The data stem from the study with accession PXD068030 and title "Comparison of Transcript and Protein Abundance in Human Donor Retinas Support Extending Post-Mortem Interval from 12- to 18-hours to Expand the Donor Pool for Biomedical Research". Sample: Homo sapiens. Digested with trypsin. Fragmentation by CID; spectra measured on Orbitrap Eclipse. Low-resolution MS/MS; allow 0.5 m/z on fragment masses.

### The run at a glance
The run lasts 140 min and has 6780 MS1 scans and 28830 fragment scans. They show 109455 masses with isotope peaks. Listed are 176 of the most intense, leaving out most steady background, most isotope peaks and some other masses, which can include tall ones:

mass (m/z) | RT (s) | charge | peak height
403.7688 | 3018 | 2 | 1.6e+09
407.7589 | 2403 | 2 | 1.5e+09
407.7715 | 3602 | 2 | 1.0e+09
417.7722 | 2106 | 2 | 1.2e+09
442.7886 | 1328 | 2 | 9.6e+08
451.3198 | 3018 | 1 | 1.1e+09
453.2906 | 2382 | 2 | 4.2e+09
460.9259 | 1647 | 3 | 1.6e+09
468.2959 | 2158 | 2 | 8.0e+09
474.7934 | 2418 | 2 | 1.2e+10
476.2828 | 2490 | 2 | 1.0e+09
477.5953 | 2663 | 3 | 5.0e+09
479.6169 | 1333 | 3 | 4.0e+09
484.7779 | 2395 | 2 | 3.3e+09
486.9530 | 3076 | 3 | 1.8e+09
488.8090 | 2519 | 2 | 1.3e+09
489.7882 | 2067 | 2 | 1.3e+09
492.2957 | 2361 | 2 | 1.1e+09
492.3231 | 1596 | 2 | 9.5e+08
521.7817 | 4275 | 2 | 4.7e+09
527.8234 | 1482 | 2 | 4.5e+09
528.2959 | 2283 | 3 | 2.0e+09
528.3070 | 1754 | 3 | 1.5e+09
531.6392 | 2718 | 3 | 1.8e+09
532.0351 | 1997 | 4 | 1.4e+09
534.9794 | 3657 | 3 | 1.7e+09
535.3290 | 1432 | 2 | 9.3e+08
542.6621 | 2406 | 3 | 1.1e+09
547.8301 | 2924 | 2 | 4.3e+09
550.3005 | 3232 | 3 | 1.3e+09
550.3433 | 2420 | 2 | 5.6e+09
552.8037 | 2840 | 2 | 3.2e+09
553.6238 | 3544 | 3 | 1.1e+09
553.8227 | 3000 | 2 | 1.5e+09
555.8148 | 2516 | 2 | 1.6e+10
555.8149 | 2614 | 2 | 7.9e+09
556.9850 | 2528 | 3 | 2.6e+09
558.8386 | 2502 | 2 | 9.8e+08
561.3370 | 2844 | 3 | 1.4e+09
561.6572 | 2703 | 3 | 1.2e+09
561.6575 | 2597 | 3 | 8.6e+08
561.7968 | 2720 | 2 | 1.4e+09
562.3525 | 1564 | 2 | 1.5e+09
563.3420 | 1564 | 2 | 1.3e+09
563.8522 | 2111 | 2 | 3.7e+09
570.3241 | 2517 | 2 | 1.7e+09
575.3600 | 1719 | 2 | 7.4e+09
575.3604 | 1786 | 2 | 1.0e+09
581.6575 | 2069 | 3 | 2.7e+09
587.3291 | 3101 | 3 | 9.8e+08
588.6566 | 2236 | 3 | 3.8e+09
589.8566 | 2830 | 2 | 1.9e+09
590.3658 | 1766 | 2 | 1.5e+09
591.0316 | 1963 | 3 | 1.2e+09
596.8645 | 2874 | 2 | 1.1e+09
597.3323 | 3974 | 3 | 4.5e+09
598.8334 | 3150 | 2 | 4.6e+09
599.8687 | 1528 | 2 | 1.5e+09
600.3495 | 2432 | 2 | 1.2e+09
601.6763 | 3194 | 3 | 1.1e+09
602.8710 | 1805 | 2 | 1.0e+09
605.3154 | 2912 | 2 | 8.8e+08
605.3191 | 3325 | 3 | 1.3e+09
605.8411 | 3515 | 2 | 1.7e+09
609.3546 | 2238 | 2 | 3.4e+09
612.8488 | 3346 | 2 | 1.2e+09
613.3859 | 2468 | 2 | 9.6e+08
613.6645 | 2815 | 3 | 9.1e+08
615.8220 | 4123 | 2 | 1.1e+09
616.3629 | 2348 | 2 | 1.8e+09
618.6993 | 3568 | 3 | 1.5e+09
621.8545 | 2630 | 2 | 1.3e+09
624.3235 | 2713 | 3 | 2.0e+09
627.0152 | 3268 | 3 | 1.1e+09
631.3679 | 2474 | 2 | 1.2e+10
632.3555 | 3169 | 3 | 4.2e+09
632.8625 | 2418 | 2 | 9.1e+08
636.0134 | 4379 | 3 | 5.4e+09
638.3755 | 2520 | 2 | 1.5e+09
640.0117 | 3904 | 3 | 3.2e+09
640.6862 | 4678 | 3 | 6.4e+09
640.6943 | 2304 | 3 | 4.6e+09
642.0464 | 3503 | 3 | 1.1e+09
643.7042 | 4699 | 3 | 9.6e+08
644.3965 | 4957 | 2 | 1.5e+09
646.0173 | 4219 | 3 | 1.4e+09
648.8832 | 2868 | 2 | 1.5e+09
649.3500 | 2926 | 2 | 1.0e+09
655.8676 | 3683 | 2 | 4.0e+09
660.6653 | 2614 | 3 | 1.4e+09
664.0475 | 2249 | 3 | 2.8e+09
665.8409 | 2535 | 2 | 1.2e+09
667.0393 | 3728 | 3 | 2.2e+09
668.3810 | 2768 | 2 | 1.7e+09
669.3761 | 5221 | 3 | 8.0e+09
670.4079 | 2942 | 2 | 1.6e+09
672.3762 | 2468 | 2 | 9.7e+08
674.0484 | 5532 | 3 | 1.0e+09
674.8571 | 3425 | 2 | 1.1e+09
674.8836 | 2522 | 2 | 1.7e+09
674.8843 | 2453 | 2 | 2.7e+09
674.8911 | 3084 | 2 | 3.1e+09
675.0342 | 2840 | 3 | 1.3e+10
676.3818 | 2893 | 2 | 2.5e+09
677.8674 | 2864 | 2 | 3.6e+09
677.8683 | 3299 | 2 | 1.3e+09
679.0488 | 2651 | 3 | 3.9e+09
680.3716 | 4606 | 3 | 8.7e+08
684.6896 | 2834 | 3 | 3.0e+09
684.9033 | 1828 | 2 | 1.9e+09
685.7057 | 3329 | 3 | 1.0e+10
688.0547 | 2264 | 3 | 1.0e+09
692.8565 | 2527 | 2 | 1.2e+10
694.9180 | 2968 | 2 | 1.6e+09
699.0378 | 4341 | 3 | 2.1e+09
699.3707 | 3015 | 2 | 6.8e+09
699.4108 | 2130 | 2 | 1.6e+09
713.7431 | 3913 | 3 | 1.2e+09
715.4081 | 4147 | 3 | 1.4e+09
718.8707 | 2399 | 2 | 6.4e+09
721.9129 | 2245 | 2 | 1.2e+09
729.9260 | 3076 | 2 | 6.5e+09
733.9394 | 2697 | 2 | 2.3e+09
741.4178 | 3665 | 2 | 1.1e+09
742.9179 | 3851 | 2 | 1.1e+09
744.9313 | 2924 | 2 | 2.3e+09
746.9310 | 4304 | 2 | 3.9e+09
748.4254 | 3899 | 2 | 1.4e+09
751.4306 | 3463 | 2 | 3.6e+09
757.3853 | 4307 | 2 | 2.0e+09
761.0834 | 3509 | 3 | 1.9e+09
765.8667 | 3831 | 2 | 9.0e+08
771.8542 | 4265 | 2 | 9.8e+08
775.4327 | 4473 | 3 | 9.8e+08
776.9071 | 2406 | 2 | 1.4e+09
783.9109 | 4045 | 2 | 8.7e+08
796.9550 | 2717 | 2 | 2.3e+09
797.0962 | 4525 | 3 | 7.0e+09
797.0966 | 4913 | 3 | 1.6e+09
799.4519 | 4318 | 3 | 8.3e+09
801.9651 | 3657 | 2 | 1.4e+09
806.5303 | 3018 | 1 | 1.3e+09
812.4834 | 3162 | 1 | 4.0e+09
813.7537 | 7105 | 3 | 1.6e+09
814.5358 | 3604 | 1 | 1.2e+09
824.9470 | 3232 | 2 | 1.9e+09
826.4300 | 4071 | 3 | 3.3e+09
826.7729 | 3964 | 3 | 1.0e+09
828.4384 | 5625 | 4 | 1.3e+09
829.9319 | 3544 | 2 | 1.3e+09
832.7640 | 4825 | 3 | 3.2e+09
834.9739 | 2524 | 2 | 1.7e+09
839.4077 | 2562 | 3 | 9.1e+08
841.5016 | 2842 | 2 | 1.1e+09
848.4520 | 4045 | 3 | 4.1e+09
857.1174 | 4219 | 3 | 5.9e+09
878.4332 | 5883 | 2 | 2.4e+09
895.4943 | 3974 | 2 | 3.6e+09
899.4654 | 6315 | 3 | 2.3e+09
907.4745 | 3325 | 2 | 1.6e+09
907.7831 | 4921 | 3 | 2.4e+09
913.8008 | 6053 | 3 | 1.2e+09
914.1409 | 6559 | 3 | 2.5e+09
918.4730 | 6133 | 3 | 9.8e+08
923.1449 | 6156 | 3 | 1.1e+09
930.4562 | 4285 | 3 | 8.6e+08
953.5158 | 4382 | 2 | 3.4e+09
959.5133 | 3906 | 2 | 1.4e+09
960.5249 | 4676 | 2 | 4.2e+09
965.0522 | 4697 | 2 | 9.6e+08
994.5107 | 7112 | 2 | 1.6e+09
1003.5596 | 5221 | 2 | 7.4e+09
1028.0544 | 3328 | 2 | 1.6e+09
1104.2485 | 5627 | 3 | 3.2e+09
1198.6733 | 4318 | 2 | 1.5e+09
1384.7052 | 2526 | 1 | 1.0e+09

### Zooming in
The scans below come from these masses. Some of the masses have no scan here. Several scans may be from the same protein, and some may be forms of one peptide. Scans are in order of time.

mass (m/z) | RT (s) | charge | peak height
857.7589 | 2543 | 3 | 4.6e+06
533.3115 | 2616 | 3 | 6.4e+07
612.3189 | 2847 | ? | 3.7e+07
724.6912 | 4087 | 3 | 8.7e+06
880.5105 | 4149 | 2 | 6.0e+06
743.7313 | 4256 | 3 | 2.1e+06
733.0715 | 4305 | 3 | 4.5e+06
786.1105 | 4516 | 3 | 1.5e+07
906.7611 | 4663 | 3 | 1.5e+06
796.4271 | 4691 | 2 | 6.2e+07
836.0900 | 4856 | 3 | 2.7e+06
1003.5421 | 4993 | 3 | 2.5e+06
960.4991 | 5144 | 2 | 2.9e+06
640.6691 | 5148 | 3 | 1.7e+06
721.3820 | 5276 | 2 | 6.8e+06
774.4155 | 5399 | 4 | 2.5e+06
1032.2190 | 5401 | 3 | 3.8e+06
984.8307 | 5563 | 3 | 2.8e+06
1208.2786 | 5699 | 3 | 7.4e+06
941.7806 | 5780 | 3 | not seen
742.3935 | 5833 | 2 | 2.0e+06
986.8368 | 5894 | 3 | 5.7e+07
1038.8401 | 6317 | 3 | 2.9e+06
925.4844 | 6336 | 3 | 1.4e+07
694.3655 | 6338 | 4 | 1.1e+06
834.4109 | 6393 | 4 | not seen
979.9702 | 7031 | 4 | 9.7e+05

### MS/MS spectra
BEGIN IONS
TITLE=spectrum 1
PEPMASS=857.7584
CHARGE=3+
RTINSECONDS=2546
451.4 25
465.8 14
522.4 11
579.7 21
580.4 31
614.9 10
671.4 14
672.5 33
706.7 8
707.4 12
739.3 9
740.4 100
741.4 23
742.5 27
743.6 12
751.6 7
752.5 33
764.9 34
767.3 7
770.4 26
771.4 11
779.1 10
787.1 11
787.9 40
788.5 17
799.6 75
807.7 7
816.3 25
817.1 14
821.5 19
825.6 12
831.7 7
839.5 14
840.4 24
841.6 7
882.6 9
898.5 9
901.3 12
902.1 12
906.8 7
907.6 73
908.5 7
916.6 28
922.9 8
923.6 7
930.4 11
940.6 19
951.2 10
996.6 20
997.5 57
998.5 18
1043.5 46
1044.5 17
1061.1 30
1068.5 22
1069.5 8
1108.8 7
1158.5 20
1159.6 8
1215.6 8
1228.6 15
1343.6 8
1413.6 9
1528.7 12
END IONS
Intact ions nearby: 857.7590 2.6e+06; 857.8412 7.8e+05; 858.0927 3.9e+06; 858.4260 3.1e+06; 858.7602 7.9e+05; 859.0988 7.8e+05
Explained peaks:
m/z 451.4: y1 +K[TMTpro]
m/z 580.4: y2 +E
m/z 740.4: y3 +C[Carbamidomethyl]
m/z 940.6: y5 +SI
m/z 997.5: y6 +G
m/z 1068.5: y7 +A
m/z 1228.6: y8 +C[Carbamidomethyl]
m/z 614.9: y8++
m/z 1413.6: y10 +GQ
m/z 707.4: y10++
m/z 1528.7: y11 +N[Deamidated]
m/z 764.9: y11++
m/z 821.5: y12++ +I
m/z 901.3: y13++ +C[Carbamidomethyl]
m/z 951.2: y14++ +V
m/z 671.4: b3 +[TMTpro]-HTQ
m/z 770.4: b4 +V
m/z 930.4: b5 +C[Carbamidomethyl]
m/z 465.8: b5++
m/z 1043.5: b6 +I
m/z 522.4: b6++
m/z 1158.5: b7 +N[Deamidated]
m/z 579.7: b7++
m/z 1215.6: b8 +G
m/z 1343.6: b9 +Q
m/z 672.5: b9++
m/z 787.9: b11++ +C[Carbamidomethyl]A
m/z 816.3: b12++ +G
m/z 916.6: b14++ +SI
m/z 996.6: b15++ +C[Carbamidomethyl]
m/z 1061.1: b16++ +E
m/z 923.6: y5-NH3
m/z 779.1: b11-H2O++
m/z 907.6: b14-H2O++
m/z 742.5: a4
m/z 752.5: b10++ or b4-H2O
m/z 741.4: y3 isotope
m/z 771.4: b4 isotope
m/z 998.5: y6 isotope
m/z 1044.5: b6 isotope
m/z 1069.5: y7 isotope
m/z 1159.6: b7 isotope
Proposed peptides:
#1 [TMTpro]-HTQVC[Carbamidomethyl]IN[Deamidated]GQC[Carbamidomethyl]AGSIC[Carbamidomethyl]EK[TMTpro] (almost certain, 99%)
Source protein: Disintegrin and metalloproteinase domain-containing protein 10 (ADAM10, O14672)

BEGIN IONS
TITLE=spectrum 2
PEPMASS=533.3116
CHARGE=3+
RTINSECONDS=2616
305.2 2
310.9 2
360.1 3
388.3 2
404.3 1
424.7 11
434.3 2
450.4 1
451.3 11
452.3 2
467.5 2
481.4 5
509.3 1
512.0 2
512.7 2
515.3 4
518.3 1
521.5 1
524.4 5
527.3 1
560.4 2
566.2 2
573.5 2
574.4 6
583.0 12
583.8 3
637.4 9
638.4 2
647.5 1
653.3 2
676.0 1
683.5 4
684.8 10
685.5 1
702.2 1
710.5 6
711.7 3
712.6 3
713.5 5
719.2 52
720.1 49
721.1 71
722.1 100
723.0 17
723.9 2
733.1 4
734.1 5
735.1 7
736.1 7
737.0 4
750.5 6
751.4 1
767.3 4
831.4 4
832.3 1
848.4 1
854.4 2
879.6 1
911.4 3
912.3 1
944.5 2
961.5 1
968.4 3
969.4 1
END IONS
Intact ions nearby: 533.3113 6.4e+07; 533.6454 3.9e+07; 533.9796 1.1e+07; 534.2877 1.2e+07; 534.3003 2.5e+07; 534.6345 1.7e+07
Explained peaks:
m/z 451.3: y1 +K[TMTpro]
m/z 637.4: y2 +W
m/z 750.5: y3 +L
m/z 583.0: y6++ +REE
m/z 719.2: b3 +[TMTpro]-ERE
m/z 424.7: b4++ +E
m/z 481.4: b5++ +L
m/z 452.3: y1 isotope
m/z 638.4: y2 isotope
m/z 751.4: y3 isotope
Proposed peptides:
#1 [TMTpro]-EREELWK[TMTpro] (almost certain, 98%)
Source protein: Serine/threonine-protein phosphatase 2A 56 kDa regulatory subunit alpha isoform (PPP2R5A, Q15172) (or a close relative)

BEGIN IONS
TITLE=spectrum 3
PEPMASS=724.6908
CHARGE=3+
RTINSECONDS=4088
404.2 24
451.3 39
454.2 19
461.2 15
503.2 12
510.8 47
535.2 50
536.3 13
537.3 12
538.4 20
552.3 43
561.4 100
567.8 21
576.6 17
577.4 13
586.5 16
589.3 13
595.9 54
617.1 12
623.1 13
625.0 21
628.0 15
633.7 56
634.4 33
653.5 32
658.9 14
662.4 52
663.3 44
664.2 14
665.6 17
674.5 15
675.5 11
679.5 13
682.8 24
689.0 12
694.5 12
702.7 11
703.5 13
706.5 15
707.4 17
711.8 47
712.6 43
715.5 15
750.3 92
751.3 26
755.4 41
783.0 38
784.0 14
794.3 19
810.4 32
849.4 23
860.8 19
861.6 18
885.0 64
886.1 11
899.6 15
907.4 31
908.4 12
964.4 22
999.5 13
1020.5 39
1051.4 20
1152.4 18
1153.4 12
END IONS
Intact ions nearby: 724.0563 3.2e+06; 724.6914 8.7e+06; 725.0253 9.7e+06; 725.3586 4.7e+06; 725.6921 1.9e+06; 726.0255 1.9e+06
Explained peaks:
m/z 404.2: y3 +NDR
m/z 535.2: y4 +M
m/z 663.3: y5 +Q
m/z 750.3: y6 +S
m/z 849.4: y7 +V
m/z 964.4: y8 +D
m/z 1051.4: y9 +S
m/z 1152.4: y10 +T
m/z 633.7: y11++ +L
m/z 794.3: b4
m/z 907.4: b5 +L
m/z 1020.5: b6 +L
m/z 662.4: b9++ +TSD
m/z 711.8: b10++ +V
m/z 755.4: b11++ +S
m/z 885.0: b13++ +QM
m/z 999.5: b15++ +ND
m/z 595.9: b8-H2O++
m/z 653.5: b9-H2O++
m/z 810.4: b12-H2O++
m/z 536.3: y4 isotope
m/z 664.2: y5 isotope
m/z 751.3: y6 isotope
m/z 908.4: b5 isotope
m/z 1153.4: y10 isotope
Proposed peptides:
#1 [TMTpro]-ISC[Carbamidomethyl]ELLTSDVSQMNDR (almost certain, 99%)
Source protein: Serine/threonine-protein phosphatase 6 regulatory subunit 3 (PPP6R3, Q5H9R7)

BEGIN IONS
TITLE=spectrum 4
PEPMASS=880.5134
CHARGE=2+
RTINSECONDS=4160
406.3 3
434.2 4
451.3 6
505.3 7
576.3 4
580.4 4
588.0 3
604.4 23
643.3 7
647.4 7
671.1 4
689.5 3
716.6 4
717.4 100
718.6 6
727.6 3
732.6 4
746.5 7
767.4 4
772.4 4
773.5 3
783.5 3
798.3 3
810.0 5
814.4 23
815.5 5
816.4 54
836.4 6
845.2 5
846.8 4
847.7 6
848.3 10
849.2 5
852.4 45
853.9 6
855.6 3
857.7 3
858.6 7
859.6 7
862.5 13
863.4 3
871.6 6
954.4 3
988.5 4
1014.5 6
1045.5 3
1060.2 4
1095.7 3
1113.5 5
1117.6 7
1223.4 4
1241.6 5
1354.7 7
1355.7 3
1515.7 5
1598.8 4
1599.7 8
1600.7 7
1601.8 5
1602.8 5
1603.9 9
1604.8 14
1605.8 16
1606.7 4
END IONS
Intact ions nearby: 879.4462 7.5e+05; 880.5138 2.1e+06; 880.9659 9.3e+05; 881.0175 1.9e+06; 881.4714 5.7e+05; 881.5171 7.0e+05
Explained peaks:
m/z 643.3: y6
m/z 772.4: y7 +E
m/z 1014.5: y9 +EL
m/z 1113.5: y10 +V
m/z 1241.6: y11 +Q
m/z 1354.7: y12 +L
m/z 406.3: b1 +[TMTpro]-T
m/z 647.4: b3 +LQ
m/z 746.5: b4 +V
m/z 988.5: b6 +EL
m/z 1117.6: b7 +E
m/z 871.6: parent-H2O++
Proposed peptides:
#1 [TMTpro]-TLQVELEGAQVLR (highly likely, 90%)
Source protein: Myomegalin (PDE4DIP, Q5VU43)

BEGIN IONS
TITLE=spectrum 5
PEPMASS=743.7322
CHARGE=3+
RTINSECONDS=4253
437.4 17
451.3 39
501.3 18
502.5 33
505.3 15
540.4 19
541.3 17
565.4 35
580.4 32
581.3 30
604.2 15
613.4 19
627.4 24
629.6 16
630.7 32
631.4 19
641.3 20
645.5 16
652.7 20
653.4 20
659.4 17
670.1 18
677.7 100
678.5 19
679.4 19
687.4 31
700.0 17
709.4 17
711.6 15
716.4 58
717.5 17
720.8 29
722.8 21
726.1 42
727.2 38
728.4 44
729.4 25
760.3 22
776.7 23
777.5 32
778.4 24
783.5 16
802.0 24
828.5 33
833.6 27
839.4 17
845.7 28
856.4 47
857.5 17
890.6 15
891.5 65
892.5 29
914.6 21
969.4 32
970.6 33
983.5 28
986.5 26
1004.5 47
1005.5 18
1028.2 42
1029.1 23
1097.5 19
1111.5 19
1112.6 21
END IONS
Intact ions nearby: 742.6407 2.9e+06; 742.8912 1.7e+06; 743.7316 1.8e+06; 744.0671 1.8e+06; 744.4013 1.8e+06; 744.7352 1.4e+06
Explained peaks:
m/z 627.4: y5
m/z 728.4: y6 +T
m/z 856.4: y7 +Q
m/z 969.4: y8 +L
m/z 1097.5: y9 +Q
m/z 613.4: y10++ +Q
m/z 670.1: y11++ +I
m/z 891.5: b5
m/z 1004.5: b6 +I
m/z 630.7: b8++ +QQ
m/z 687.4: b9++ +L
m/z 802.0: b11++ +QT
m/z 845.7: b12++ +S
m/z 970.6: b14++ +LH
m/z 1028.2: b15++ +D
m/z 839.4: y7-NH3
m/z 760.3: b4-H2O
m/z 986.5: b6-H2O
m/z 729.4: y6 isotope
m/z 857.5: y7 isotope
m/z 892.5: b5 isotope
m/z 1005.5: b6 isotope
Proposed peptides:
#1 [TMTpro]-EQESIIQQLQTSLHDR (almost certain, 99%)
Source protein: Myomegalin (PDE4DIP, Q5VU43)

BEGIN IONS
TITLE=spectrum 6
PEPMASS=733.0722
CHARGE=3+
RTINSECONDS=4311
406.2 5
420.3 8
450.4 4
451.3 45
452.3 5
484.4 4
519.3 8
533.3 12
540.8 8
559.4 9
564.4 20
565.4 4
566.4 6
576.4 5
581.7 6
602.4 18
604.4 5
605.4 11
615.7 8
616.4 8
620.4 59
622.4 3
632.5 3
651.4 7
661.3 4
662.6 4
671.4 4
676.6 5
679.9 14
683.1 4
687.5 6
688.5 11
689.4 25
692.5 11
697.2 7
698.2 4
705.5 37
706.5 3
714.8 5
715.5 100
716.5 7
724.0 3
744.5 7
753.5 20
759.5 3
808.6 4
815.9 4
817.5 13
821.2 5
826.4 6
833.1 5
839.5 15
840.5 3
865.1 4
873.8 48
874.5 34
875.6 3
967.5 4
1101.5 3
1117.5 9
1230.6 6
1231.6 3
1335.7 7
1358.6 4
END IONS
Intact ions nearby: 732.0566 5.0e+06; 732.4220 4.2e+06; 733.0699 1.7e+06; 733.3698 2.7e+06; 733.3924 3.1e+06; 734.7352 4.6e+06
Explained peaks:
m/z 451.3: y1 +K[TMTpro]
m/z 564.4: y2 +I
m/z 692.5: y3 +Q
m/z 839.5: y4 +F
m/z 967.5: y5 +Q
m/z 484.4: y5++
m/z 540.8: y6++ +L
m/z 605.4: y7++ +E
m/z 662.6: y8++ +N
m/z 833.1: y11++ +PN[Deamidated]E
m/z 420.3: b1 +[TMTpro]-D
m/z 533.3: b2 +I
m/z 874.5: b5 +PN[Deamidated]E
m/z 1117.5: b7 +NE
m/z 559.4: b7++
m/z 1230.6: b8 +L
m/z 1358.6: b9 +Q
m/z 679.9: b9++
m/z 753.5: b10++ +F
m/z 817.5: b11++ +Q
m/z 873.8: b12++ +I
m/z 602.4: a3
m/z 452.3: y1 isotope
m/z 565.4: y2 isotope
m/z 840.5: y4 isotope
m/z 875.6: b5 isotope
m/z 1231.6: b8 isotope
Proposed peptides:
#1 [TMTpro]-DIPN[Deamidated]ENELQFQIK[TMTpro] (more likely than not, 80%)
#2 another sequence or form (less likely, 20%)
Source protein: AP-2 complex subunit beta (AP2B1, P63010), if the peptide is right

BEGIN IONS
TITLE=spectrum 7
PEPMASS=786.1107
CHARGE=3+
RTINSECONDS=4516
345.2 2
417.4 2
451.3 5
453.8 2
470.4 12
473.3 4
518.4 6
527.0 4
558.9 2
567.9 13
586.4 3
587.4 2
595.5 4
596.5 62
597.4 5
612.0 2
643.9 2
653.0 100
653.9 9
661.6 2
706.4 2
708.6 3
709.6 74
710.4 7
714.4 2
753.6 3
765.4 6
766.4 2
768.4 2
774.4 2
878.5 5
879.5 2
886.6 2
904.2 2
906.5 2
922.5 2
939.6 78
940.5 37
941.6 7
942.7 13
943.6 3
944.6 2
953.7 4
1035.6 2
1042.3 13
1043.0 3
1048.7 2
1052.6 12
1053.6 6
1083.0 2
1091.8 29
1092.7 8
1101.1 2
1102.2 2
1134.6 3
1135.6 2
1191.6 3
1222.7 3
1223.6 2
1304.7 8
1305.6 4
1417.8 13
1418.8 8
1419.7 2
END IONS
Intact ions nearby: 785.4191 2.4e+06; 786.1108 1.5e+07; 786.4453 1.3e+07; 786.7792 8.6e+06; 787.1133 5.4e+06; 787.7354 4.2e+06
Explained peaks:
m/z 473.3: y4
m/z 586.4: y5 +I
m/z 714.4: y6 +Q
m/z 939.6: y8 +PQ
m/z 470.4: y8++
m/z 1052.6: y9 +L
m/z 527.0: y9++
m/z 1222.7: y11 +GL
m/z 612.0: y11++
m/z 906.5: b6
m/z 1035.6: b7 +E
m/z 1134.6: b8 +V
m/z 567.9: b8++
m/z 1191.6: b9 +G
m/z 596.5: b9++
m/z 1304.7: b10 +L
m/z 653.0: b10++
m/z 1417.8: b11 +L
m/z 709.6: b11++
m/z 942.7: b15++
m/z 1042.3: b17++ +QA
m/z 1091.8: b18++ +V
m/z 953.7: y18-H2O++
m/z 643.9: b10-H2O++
m/z 878.5: a6
m/z 940.5: y8 isotope
m/z 1053.6: y9 isotope
m/z 1135.6: b8 isotope
m/z 1223.6: y11 isotope
m/z 1305.6: b10 isotope
m/z 1418.8: b11 isotope
Proposed peptides:
#1 [TMTpro]-QSSVAEEVGLLPQQIQAVR (almost certain, 99%)
Source protein: SUN domain-containing protein 2 (SUN2, Q9UH99)

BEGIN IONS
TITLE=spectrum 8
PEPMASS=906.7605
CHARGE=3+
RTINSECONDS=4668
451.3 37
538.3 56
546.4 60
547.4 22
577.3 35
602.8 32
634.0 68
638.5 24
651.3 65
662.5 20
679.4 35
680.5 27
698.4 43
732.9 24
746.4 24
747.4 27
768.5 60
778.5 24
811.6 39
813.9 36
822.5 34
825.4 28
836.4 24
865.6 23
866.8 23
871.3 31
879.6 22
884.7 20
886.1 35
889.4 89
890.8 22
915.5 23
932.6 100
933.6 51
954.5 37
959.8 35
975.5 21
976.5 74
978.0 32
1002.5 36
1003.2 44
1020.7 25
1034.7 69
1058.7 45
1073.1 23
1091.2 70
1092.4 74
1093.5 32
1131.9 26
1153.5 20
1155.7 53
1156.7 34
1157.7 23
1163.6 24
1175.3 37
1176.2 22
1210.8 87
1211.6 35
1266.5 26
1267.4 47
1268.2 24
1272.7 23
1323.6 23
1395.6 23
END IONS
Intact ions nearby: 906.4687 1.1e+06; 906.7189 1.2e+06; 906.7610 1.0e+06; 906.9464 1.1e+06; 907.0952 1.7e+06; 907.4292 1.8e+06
Explained peaks:
m/z 538.3: y4
m/z 651.3: y5 +L
m/z 932.6: y8 +PAL
m/z 1092.4: y9 +C[Carbamidomethyl]
m/z 1163.6: y10 +A
m/z 1323.6: y11 +C[Carbamidomethyl]
m/z 662.5: y11++
m/z 1020.7: y18++
m/z 679.4: b3 +[TMTpro]-TLC[Carbamidomethyl]
m/z 1153.5: b8
m/z 1266.5: b9 +L
m/z 1395.6: b10 +E
m/z 698.4: b10++
m/z 778.5: b11++ +C[Carbamidomethyl]
m/z 813.9: b12++ +A
m/z 978.0: b15++ +C[Carbamidomethyl]PA
m/z 1034.7: b16++ +L
m/z 1091.2: b17++ +L
m/z 1155.7: b18++ +E
m/z 1272.7: b20++ +YA
m/z 746.4: y6-H2O
m/z 747.4: y6-NH3
m/z 915.5: y8-NH3
m/z 933.6: y8 isotope
m/z 1093.5: y9 isotope
Proposed peptides:
#1 [TMTpro]-TLC[Carbamidomethyl]EC[Carbamidomethyl]AGGLEC[Carbamidomethyl]AC[Carbamidomethyl]PALLEYAR (almost certain, 99%)
Source protein: von Willebrand factor (VWF, P04275)

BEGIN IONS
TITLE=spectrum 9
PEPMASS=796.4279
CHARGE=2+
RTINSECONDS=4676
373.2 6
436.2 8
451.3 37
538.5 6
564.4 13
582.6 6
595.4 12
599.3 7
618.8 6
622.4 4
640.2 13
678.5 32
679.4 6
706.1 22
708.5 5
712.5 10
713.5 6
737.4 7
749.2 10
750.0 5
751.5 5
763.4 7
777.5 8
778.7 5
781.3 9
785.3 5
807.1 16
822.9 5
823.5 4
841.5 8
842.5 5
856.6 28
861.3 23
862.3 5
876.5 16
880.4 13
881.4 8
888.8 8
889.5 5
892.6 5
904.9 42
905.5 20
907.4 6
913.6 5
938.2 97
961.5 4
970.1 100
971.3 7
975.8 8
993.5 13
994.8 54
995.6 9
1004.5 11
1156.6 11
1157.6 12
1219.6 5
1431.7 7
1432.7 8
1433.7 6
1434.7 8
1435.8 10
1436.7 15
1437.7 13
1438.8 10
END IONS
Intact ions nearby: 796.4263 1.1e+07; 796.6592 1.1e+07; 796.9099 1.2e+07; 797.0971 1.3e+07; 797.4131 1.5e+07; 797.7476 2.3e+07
Explained peaks:
m/z 373.2: y3 +VVR
m/z 599.3: y5 +PE
m/z 712.5: y6 +L
m/z 841.5: y7 +E
m/z 1156.6: y9 +WE
m/z 436.2: b1 +[TMTpro]-M
m/z 622.4: b2 +W
m/z 751.5: b3 +E
m/z 880.4: b4 +E
m/z 993.5: b5 +L
m/z 1219.6: b7 +PE
m/z 823.5: y7-H2O
m/z 842.5: y7 isotope
m/z 881.4: b4 isotope
Proposed peptides:
#1 [TMTpro]-MWEELPEVVR (almost certain, 99%)
Source protein: D-beta-hydroxybutyrate dehydrogenase, mitochondrial (BDH1, Q02338)

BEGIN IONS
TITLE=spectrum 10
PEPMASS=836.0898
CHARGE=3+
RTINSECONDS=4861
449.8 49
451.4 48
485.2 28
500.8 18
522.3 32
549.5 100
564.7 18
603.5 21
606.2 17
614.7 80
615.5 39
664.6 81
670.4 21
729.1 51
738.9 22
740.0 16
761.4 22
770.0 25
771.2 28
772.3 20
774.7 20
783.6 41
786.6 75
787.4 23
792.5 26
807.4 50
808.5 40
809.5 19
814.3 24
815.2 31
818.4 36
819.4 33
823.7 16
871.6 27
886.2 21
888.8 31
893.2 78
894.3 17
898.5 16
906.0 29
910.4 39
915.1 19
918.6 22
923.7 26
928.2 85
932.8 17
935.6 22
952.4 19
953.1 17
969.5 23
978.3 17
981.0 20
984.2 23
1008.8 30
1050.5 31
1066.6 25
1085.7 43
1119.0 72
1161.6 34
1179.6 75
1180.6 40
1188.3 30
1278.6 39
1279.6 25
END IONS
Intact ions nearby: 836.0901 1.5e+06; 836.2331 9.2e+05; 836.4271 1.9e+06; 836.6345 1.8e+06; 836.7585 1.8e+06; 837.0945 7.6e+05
Explained peaks:
m/z 603.5: y5
m/z 807.4: y7 +GF
m/z 935.6: y8 +Q
m/z 1050.5: y9 +D
m/z 1179.6: y10 +E
m/z 1278.6: y11 +V
m/z 670.4: b3 +[TMTpro]-LHD
m/z 783.6: b4 +I
m/z 898.5: b5 +N[Deamidated]
m/z 449.8: b5++
m/z 969.5: b6 +A
m/z 485.2: b6++
m/z 549.5: b7++ +Q
m/z 664.6: b9++ +MV
m/z 729.1: b10++ +E
m/z 786.6: b11++ +D
m/z 1066.6: b16++
m/z 952.4: b14++ or b6-NH3
m/z 1180.6: y10 isotope
m/z 1279.6: y11 isotope
Proposed peptides:
#1 [TMTpro]-LHDIN[Deamidated]AQMVEDQGFLDSLR (almost certain, 98%)
Source protein: AP-2 complex subunit beta (AP2B1, P63010)

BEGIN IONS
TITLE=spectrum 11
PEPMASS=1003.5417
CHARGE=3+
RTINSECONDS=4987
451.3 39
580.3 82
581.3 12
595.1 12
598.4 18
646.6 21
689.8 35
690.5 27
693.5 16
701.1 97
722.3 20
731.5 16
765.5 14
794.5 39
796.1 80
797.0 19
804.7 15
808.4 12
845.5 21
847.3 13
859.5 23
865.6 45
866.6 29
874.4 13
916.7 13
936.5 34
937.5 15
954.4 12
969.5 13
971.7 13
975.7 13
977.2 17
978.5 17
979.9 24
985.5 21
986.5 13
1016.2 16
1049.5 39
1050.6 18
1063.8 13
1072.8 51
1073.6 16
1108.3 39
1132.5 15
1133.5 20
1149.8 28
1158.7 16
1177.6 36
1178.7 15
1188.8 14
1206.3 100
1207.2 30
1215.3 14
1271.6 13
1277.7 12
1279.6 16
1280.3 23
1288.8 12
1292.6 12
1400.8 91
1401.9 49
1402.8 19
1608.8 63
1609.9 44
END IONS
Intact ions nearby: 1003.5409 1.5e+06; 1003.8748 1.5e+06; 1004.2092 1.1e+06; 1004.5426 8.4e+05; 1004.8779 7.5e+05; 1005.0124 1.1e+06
Explained peaks:
m/z 451.3: y1 +K[TMTpro]
m/z 580.3: y2 +E
m/z 693.5: y3 +L
m/z 794.5: y4 +T
m/z 865.6: y5 +A
m/z 978.5: y6 +L
m/z 1188.8: y8 +PL
m/z 595.1: y8++
m/z 1400.8: y10 +PD
m/z 701.1: y10++
m/z 765.5: y11++ +E
m/z 859.5: y13++ +ST
m/z 916.7: y14++ +N
m/z 808.4: b4
m/z 936.5: b5 +Q
m/z 1049.5: b6 +I
m/z 1177.6: b7 +Q
m/z 1608.8: b11
m/z 1016.2: b15++
m/z 1072.8: b16++ +L
m/z 1108.3: b17++ +A
m/z 1158.7: b18++ +T
m/z 1215.3: b19++ +L
m/z 1279.6: b20++ +E
m/z 971.7: y15-H2O++
m/z 731.5: b10-H2O++
m/z 796.1: b11-H2O++
m/z 1063.8: b16-H2O++
m/z 1206.3: b19-H2O++
m/z 581.3: y2 isotope
m/z 866.6: y5 isotope
m/z 937.5: b5 isotope
m/z 1050.6: b6 isotope
m/z 1178.7: b7 isotope
m/z 1401.9: y10 isotope
m/z 1609.9: b11 isotope
Proposed peptides:
#1 [TMTpro]-DQM[Oxidation]LQIQNSTEPDPLLATLEK[TMTpro] (almost certain, 99%)
Source protein: Serine/threonine-protein phosphatase 6 regulatory subunit 3 (PPP6R3, Q5H9R7)

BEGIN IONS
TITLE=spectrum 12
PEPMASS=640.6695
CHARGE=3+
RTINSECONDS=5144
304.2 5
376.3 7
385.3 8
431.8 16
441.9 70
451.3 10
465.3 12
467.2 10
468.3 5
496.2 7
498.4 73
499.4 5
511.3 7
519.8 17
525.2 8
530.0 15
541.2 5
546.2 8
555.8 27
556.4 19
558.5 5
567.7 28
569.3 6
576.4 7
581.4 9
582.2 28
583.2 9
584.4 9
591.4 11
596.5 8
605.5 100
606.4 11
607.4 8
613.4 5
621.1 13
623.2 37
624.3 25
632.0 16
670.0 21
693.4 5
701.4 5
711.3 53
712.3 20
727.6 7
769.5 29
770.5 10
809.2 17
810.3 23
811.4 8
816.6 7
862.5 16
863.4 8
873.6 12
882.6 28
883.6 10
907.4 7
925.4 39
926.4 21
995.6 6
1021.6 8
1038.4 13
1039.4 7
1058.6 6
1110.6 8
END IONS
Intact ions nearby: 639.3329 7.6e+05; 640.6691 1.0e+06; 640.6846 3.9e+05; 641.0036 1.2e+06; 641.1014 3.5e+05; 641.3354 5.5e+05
Explained peaks:
m/z 304.2: y2 +ER
m/z 467.2: y3 +Y
m/z 582.2: y4 +D
m/z 711.3: y5 +E
m/z 810.3: y6 +V
m/z 925.4: y7 +D
m/z 1038.4: y8 +L
m/z 519.8: y8++
m/z 576.4: y9++ +L
m/z 569.3: b2 +[TMTpro]-TY
m/z 769.5: b4 +SL
m/z 882.6: b5 +L
m/z 441.9: b5++
m/z 995.6: b6 +L
m/z 498.4: b6++
m/z 1110.6: b7 +D
m/z 555.8: b7++
m/z 605.5: b8++ +V
m/z 670.0: b9++ +E
m/z 727.6: b10++ +D
m/z 809.2: b11++ +Y
m/z 873.6: b12++ +E
m/z 693.4: y5-H2O
m/z 907.4: y7-H2O
m/z 596.5: b8-H2O++
m/z 583.2: y4 isotope
m/z 712.3: y5 isotope
m/z 770.5: b4 isotope
m/z 811.4: y6 isotope
m/z 883.6: b5 isotope
m/z 926.4: y7 isotope
m/z 1039.4: y8 isotope
Proposed peptides:
#1 [TMTpro]-TYSLLLDVEDYER (almost certain, 99%)
Source protein: Protein PAT1 homolog 1 (PATL1, Q86TB9)

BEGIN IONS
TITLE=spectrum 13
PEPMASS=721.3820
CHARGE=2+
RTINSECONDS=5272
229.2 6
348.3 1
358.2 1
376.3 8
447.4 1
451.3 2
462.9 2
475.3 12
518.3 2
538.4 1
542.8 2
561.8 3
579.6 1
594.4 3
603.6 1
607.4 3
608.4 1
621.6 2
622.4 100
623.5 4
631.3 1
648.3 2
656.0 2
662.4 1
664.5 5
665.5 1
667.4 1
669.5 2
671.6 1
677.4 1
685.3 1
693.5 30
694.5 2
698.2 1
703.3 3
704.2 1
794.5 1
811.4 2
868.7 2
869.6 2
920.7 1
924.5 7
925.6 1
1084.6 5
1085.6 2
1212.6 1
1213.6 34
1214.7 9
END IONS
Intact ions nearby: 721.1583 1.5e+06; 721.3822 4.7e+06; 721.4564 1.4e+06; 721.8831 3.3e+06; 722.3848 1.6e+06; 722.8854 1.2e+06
Explained peaks:
m/z 229.2: y2 +PL
m/z 358.2: y3 +E
m/z 518.3: y4 +C[Carbamidomethyl]
m/z 811.4: b4
m/z 924.5: b5 +L
m/z 1084.6: b6 +C[Carbamidomethyl]
m/z 1213.6: b7 +E
m/z 925.6: b5 isotope
m/z 1085.6: b6 isotope
m/z 1214.7: b7 isotope
Proposed peptides:
#1 [TMTpro]-ITEYLC[Carbamidomethyl]EPL (almost certain, 99%)
Source protein: AP-2 complex subunit beta (AP2B1, P63010) (or a close relative)

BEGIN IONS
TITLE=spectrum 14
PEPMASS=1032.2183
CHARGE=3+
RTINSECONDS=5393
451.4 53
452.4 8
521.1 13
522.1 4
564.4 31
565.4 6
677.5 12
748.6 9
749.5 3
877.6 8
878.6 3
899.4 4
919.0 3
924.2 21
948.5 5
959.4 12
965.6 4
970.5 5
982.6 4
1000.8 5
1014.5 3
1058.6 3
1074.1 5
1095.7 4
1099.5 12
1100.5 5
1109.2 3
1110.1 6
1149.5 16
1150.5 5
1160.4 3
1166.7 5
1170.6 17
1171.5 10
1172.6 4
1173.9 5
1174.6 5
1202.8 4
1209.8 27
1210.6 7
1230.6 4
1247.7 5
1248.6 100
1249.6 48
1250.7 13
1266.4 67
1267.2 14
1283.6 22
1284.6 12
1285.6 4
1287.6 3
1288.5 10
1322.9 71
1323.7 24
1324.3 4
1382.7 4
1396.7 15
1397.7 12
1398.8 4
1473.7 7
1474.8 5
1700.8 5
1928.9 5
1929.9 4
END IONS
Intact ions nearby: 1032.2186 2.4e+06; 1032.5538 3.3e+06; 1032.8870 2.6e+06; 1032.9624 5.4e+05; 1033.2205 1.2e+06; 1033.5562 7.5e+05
Explained peaks:
m/z 451.4: y1 +K[TMTpro]
m/z 564.4: y2 +I
m/z 677.5: y3 +L
m/z 748.6: y4 +A
m/z 877.6: y5 +E
m/z 948.5: y6 +A
m/z 1095.7: y7 +M[Oxidation]
m/z 1166.7: y8 +A
m/z 924.2: y16++
m/z 1149.5: b8
m/z 1248.6: b9 +V
m/z 1473.7: b12 +PGA
m/z 1700.8: b15 +GAV
m/z 1928.9: b17 +EV
m/z 1000.8: b18++ +A
m/z 1074.1: b19++ +M[Oxidation]
m/z 1209.8: b22++ +AEA
m/z 1266.4: b23++ +L
m/z 1322.9: b24++ +I
m/z 1230.6: b9-H2O
m/z 452.4: y1 isotope
m/z 565.4: y2 isotope
m/z 749.5: y4 isotope
m/z 878.6: y5 isotope
m/z 1150.5: b8 isotope
m/z 1249.6: b9 isotope
m/z 1474.8: b12 isotope
m/z 1929.9: b17 isotope
Proposed peptides:
#1 [TMTpro]-NAIDDGC[Carbamidomethyl]VVPGAGAVEVAM[Oxidation]AEALIK[TMTpro] (almost certain, 99%)
Source protein: T-complex protein 1 subunit zeta (CCT6A, P40227)

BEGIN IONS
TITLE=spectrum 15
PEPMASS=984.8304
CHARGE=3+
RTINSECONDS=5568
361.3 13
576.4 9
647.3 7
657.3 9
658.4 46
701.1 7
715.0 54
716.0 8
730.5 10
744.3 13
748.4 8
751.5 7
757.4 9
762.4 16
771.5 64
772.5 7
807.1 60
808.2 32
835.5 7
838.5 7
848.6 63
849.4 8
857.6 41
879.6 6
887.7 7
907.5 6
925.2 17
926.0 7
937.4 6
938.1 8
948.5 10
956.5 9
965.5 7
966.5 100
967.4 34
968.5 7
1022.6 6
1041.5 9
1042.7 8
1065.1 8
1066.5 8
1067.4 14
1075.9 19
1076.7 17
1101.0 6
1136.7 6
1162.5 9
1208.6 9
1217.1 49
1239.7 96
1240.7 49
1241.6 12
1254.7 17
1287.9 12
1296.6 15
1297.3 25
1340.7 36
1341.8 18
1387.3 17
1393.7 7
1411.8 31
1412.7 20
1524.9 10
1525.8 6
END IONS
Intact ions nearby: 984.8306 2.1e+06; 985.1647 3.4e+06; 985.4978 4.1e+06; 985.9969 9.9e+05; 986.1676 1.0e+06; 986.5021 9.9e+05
Explained peaks:
m/z 361.3: y2 +WR
m/z 1041.5: y8
m/z 1239.7: y10 +PT
m/z 1340.7: y11 +T
m/z 1411.8: y12 +A
m/z 1524.9: y13 +L
m/z 966.5: b6
m/z 658.4: b9++ +PHD
m/z 715.0: b10++ +L
m/z 771.5: b11++ +L
m/z 807.1: b12++ +A
m/z 857.6: b13++ +T
m/z 956.5: b15++ +PT
m/z 1296.6: b21++
m/z 1393.7: y12-H2O
m/z 948.5: b6-H2O
m/z 762.4: b11-H2O++
m/z 848.6: b13-H2O++
m/z 1287.9: b21-H2O++
m/z 967.4: b6 isotope
m/z 1240.7: y10 isotope
m/z 1341.8: y11 isotope
m/z 1412.7: y12 isotope
m/z 1525.8: y13 isotope
Proposed peptides:
#1 [TMTpro]-EGAC[Carbamidomethyl]EDPHDLLATPTPELLLDWR (highly likely, 90%)
Source protein: Ubiquitin carboxyl-terminal hydrolase 19 (USP19, O94966)

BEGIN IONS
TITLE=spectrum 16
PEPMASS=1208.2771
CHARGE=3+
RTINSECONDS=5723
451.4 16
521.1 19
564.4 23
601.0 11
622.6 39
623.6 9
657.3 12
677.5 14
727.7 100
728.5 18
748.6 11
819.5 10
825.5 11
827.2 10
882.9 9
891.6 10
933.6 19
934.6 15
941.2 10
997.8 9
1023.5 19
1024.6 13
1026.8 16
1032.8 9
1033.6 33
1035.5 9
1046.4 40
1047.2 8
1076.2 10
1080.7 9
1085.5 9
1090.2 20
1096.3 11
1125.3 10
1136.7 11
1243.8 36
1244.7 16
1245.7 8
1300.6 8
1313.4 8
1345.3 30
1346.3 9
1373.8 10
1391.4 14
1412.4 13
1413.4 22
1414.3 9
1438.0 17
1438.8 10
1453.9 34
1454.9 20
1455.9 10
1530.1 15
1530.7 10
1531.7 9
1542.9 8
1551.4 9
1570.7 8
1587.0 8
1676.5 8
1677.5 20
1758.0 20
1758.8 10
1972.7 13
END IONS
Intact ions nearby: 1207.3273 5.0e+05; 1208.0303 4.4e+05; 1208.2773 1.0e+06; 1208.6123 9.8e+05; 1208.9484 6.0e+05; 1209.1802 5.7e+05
Explained peaks: -
Proposed peptides: unidentified

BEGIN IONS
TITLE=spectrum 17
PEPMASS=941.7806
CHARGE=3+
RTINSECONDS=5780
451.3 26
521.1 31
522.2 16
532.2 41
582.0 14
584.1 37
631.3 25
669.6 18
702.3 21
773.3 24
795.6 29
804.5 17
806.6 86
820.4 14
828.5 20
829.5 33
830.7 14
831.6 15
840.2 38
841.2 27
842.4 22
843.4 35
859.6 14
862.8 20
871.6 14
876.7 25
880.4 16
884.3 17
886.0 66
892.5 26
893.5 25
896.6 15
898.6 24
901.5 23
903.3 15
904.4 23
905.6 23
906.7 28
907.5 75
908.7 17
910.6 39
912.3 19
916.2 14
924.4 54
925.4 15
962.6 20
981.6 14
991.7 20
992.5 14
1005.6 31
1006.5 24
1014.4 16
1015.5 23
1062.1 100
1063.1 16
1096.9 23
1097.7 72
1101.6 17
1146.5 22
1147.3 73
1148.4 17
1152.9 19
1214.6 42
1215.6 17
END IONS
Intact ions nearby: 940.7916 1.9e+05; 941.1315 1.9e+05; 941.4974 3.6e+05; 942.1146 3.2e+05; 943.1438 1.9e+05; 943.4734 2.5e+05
Explained peaks:
m/z 532.2: y4
m/z 631.3: y5 +V
m/z 702.3: y6 +A
m/z 773.3: y7 +A
m/z 901.5: y8 +Q
m/z 1014.4: y9 +L
m/z 904.4: b6
m/z 1005.6: b7 +T
m/z 804.5: b13++
m/z 840.2: b14++ +A
m/z 905.6: b15++ +M
m/z 896.6: b15-H2O++
m/z 1006.5: b7 isotope
Proposed peptides:
#1 [TMTpro]-ISGNIDTPEGGFDAMLQAAVC[Carbamidomethyl]ESH (highly likely, 90%)
Source protein: Integrin beta-8 (ITGB8, P26012)

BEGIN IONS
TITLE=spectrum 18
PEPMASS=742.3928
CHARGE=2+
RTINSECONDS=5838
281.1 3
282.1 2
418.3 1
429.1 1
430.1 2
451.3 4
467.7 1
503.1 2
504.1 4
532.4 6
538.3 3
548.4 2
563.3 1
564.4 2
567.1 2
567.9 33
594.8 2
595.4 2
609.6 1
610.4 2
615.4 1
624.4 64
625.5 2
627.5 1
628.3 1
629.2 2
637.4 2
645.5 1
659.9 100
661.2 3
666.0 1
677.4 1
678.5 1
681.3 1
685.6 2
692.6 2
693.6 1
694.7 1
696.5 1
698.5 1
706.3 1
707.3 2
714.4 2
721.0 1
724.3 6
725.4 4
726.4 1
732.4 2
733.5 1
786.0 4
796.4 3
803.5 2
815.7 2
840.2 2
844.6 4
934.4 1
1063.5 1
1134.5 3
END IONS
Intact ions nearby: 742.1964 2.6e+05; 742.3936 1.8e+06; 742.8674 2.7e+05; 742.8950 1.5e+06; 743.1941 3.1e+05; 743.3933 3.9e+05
Explained peaks:
m/z 451.3: y1 +K[TMTpro]
m/z 538.3: y2 +S
Proposed peptides:
#1 [TMTpro]-M[Oxidation]DMTFSK[TMTpro] (more likely than not, 80%)
#2 [TMTpro]-MDM[Oxidation]TFSK[TMTpro] (less likely, 5%)
Localization is not certain.
Source protein: Apolipoprotein B-100 (APOB, P04114)

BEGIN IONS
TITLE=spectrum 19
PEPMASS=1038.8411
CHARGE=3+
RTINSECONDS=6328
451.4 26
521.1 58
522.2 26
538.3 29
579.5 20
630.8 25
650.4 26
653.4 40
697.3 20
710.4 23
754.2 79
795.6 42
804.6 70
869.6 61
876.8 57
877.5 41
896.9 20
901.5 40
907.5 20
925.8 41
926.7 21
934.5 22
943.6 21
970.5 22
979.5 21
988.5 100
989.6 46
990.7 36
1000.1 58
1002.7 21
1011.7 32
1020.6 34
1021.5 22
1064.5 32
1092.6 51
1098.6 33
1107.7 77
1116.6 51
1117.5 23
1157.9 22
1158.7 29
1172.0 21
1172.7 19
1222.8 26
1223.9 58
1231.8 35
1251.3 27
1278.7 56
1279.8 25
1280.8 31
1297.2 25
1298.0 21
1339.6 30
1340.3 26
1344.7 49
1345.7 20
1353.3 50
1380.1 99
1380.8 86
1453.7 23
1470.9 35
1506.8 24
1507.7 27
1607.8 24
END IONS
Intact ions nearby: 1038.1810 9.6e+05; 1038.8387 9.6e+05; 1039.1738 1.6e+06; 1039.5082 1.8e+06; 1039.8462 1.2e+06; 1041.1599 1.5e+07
Explained peaks:
m/z 538.3: y4
m/z 653.4: y5 +D
m/z 901.5: y7 +FT
m/z 451.4: y7++
m/z 988.5: y8 +S
m/z 1116.6: y9 +Q
m/z 1344.7: y11 +DI
m/z 1507.7: y12 +Y
m/z 979.5: b6
m/z 1092.6: b7 +L
m/z 1278.7: b9 +SV
m/z 1506.8: b11 +DL
m/z 1607.8: b12 +T
m/z 804.6: b12++
m/z 943.6: b14++ +YD
m/z 1000.1: b15++ +I
m/z 1107.7: b17++ +QS
m/z 1231.8: b19++ +FT
m/z 1339.6: b21++ +DT
m/z 1470.9: b23++ +VY
m/z 970.5: y8-H2O
m/z 795.6: b12-H2O++
m/z 934.5: b14-H2O++
m/z 1222.8: b19-H2O++
m/z 989.6: y8 isotope
m/z 1117.5: y9 isotope
m/z 1279.8: b9 isotope
m/z 1345.7: y11 isotope
Proposed peptides:
#1 [TMTpro]-TENSENLSVDLTYDIQSFTDTVYR (almost certain, 99%)
Source protein: Poly(A) polymerase alpha (PAPOLA, P51003)

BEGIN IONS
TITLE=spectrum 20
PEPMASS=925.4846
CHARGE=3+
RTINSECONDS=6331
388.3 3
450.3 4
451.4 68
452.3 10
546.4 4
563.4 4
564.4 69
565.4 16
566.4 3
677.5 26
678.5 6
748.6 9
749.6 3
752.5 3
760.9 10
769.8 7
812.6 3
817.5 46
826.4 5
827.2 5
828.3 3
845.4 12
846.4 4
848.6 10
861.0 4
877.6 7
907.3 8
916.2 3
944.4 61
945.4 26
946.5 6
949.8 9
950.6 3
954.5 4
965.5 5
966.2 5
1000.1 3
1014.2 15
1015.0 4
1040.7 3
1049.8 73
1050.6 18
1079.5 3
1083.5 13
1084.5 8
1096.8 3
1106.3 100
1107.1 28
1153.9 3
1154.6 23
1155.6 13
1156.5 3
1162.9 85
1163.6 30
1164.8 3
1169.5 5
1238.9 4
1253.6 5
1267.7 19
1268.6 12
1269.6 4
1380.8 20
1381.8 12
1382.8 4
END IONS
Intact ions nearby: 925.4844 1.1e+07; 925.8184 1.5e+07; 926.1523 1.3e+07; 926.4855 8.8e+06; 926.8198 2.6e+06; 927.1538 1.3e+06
Against scan 14, this peptide measures about 320.20 Da lighter. Shared peaks include scan 14's y1, y2, y3, y4 and y5. Shifted by that mass, divided by the ion's charge: that scan's b22++ to 1049.8, b23++ to 1106.3, b24++ to 1162.9.
Explained peaks:
m/z 451.4: y1 +K[TMTpro]
m/z 564.4: y2 +I
m/z 677.5: y3 +L
m/z 748.6: y4 +A
m/z 877.6: y5 +E
m/z 916.2: y16++
m/z 965.5: y17++ +V
m/z 1238.9: y22++
m/z 845.4: b8
m/z 944.4: b9 +V
m/z 1169.5: b12 +PGA
m/z 848.6: b18++
m/z 949.8: b20++ +MA
m/z 1014.2: b21++ +E
m/z 1049.8: b22++ +A
m/z 1106.3: b23++ +L
m/z 1162.9: b24++ +I
m/z 452.3: y1 isotope
m/z 565.4: y2 isotope
m/z 678.5: y3 isotope
m/z 749.6: y4 isotope
m/z 846.4: b8 isotope
m/z 945.4: b9 isotope
Proposed peptides:
#1 NAIDDGC[Carbamidomethyl]VVPGAGAVEVAMAEALIK[TMTpro] (highly likely, 90%)
Source protein: T-complex protein 1 subunit zeta (CCT6A, P40227)

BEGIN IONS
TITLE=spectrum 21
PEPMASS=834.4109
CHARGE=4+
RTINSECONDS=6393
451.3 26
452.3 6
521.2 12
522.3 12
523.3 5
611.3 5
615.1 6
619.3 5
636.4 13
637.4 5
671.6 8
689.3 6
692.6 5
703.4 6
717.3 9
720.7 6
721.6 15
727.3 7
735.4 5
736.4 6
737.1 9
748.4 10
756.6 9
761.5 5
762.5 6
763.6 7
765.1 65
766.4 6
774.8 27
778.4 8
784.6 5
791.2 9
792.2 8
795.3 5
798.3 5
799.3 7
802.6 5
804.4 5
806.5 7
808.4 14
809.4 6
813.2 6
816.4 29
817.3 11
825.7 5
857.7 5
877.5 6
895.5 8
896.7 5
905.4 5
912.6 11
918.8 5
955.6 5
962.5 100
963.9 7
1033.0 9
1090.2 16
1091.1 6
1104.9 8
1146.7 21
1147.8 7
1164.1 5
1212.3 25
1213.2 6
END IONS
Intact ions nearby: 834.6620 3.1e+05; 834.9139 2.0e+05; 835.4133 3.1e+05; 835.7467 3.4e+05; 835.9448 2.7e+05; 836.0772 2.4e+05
Explained peaks:
m/z 451.3: y1 +K[TMTpro]
m/z 522.3: y2 +A
m/z 636.4: y3 +N
m/z 912.6: y5 +FE
m/z 774.8: b10++
m/z 1033.0: b14++
m/z 1090.2: b15++ +N
m/z 1146.7: b16++ +L
m/z 1212.3: b17++ +M
m/z 748.4: y4-NH3
m/z 895.5: y5-NH3
m/z 765.1: y4 or b16+++
m/z 452.3: y1 isotope
m/z 523.3: y2 isotope
m/z 637.4: y3 isotope
m/z 896.7: y5-NH3 isotope
Proposed peptides:
#1 [TMTpro]-NQEYETLDHLEC[Carbamidomethyl]DLNLMFENAK[TMTpro] (almost certain, 99%)
Source protein: Protein polybromo-1 (PBRM1, Q86U86)

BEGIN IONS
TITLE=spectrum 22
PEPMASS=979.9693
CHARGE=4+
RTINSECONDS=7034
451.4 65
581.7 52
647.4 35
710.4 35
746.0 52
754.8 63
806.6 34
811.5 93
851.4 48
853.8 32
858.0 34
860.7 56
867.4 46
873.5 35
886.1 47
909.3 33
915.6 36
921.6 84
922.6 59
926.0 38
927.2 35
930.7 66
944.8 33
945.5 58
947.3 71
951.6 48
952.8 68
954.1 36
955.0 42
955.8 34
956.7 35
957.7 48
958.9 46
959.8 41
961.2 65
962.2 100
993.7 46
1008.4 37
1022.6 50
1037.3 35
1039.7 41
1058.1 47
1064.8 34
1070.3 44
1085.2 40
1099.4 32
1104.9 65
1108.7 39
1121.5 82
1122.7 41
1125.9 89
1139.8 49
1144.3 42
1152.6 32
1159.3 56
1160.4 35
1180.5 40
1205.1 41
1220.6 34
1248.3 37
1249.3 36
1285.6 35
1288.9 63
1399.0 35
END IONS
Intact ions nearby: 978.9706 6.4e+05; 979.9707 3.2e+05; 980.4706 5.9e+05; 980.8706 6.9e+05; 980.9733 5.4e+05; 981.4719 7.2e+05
Explained peaks:
m/z 851.4: y7
m/z 993.7: y9 +AA
m/z 1121.5: y10 +Q
m/z 1220.6: y11 +V
m/z 1139.8: y20++
m/z 1205.1: y21++ +M
m/z 909.3: b5
m/z 1022.6: b6 +L
m/z 1180.5: b8 +SA
m/z 1399.0: b22++
m/z 1122.7: y10 isotope
Proposed peptides:
#1 [TMTpro]-ESQMELSALQSMMAVQEEELQVQAADMESLTR (highly likely, 90%)
Source protein: Myomegalin (PDE4DIP, Q5VU43)

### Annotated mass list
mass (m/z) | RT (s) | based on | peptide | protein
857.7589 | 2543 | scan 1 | [TMTpro]-HTQVC[Carbamidomethyl]IN[Deamidated]GQC[Carbamidomethyl]AGSIC[Carbamidomethyl]EK[TMTpro] | ADAM10
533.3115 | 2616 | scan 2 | [TMTpro]-EREELWK[TMTpro] | PPP2R5A (or a close relative)
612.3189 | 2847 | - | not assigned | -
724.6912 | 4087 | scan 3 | [TMTpro]-ISC[Carbamidomethyl]ELLTSDVSQMNDR | PPP6R3
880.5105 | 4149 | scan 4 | [TMTpro]-TLQVELEGAQVLR | PDE4DIP
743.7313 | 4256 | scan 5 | [TMTpro]-EQESIIQQLQTSLHDR | PDE4DIP
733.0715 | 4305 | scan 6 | [TMTpro]-DIPN[Deamidated]ENELQFQIK[TMTpro] (uncertain) | AP2B1, if the peptide is right
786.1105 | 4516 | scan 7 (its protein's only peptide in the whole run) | [TMTpro]-QSSVAEEVGLLPQQIQAVR | SUN2 (rests on one peptide)
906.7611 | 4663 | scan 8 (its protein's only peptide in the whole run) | [TMTpro]-TLC[Carbamidomethyl]EC[Carbamidomethyl]AGGLEC[Carbamidomethyl]AC[Carbamidomethyl]PALLEYAR | VWF (rests on one peptide)
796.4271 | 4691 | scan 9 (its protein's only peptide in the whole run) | [TMTpro]-MWEELPEVVR | BDH1 (rests on one peptide)
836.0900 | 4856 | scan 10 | [TMTpro]-LHDIN[Deamidated]AQMVEDQGFLDSLR | AP2B1
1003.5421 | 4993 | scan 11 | [TMTpro]-DQM[Oxidation]LQIQNSTEPDPLLATLEK[TMTpro] | PPP6R3
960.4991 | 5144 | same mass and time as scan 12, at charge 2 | [TMTpro]-TYSLLLDVEDYER | PATL1
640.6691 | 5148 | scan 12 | [TMTpro]-TYSLLLDVEDYER | PATL1
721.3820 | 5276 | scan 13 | [TMTpro]-ITEYLC[Carbamidomethyl]EPL | AP2B1 (or a close relative)
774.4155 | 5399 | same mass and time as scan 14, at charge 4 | [TMTpro]-NAIDDGC[Carbamidomethyl]VVPGAGAVEVAM[Oxidation]AEALIK[TMTpro] | CCT6A
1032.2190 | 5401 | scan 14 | [TMTpro]-NAIDDGC[Carbamidomethyl]VVPGAGAVEVAM[Oxidation]AEALIK[TMTpro] | CCT6A
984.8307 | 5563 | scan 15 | [TMTpro]-EGAC[Carbamidomethyl]EDPHDLLATPTPELLLDWR | USP19
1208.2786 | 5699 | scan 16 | not assigned | -
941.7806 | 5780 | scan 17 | [TMTpro]-ISGNIDTPEGGFDAMLQAAVC[Carbamidomethyl]ESH | ITGB8
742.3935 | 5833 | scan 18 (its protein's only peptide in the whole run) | [TMTpro]-M[Oxidation]DMTFSK[TMTpro] (site uncertain) | APOB (rests on one peptide)
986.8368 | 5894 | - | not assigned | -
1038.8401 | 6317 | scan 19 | [TMTpro]-TENSENLSVDLTYDIQSFTDTVYR | PAPOLA
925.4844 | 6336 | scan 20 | NAIDDGC[Carbamidomethyl]VVPGAGAVEVAMAEALIK[TMTpro] | CCT6A
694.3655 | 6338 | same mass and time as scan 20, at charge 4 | NAIDDGC[Carbamidomethyl]VVPGAGAVEVAMAEALIK[TMTpro] | CCT6A
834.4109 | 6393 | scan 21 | [TMTpro]-NQEYETLDHLEC[Carbamidomethyl]DLNLMFENAK[TMTpro] | PBRM1
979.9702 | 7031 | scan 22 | [TMTpro]-ESQMELSALQSMMAVQEEELQVQAADMESLTR | PDE4DIP

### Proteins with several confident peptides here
- Scans 3 and 11: 2 peptides of Serine/threonine-protein phosphatase 6 regulatory subunit 3 (PPP6R3, Q5H9R7). These scans cover residues 80-95 and 224-244 of its 873 residues.
- Scans 4, 5 and 22: 3 peptides of Myomegalin (PDE4DIP, Q5VU43). These scans cover residues 575-590, 771-802 and 902-914 of its 2346 residues.
- Scans 10 and 13: 2 peptides of AP-2 complex subunit beta (AP2B1, P63010). These scans cover residues 118-126 and 148-166 of its 937 residues. 1 of the peptides could also come from a close relative. Scan 6 may belong here too.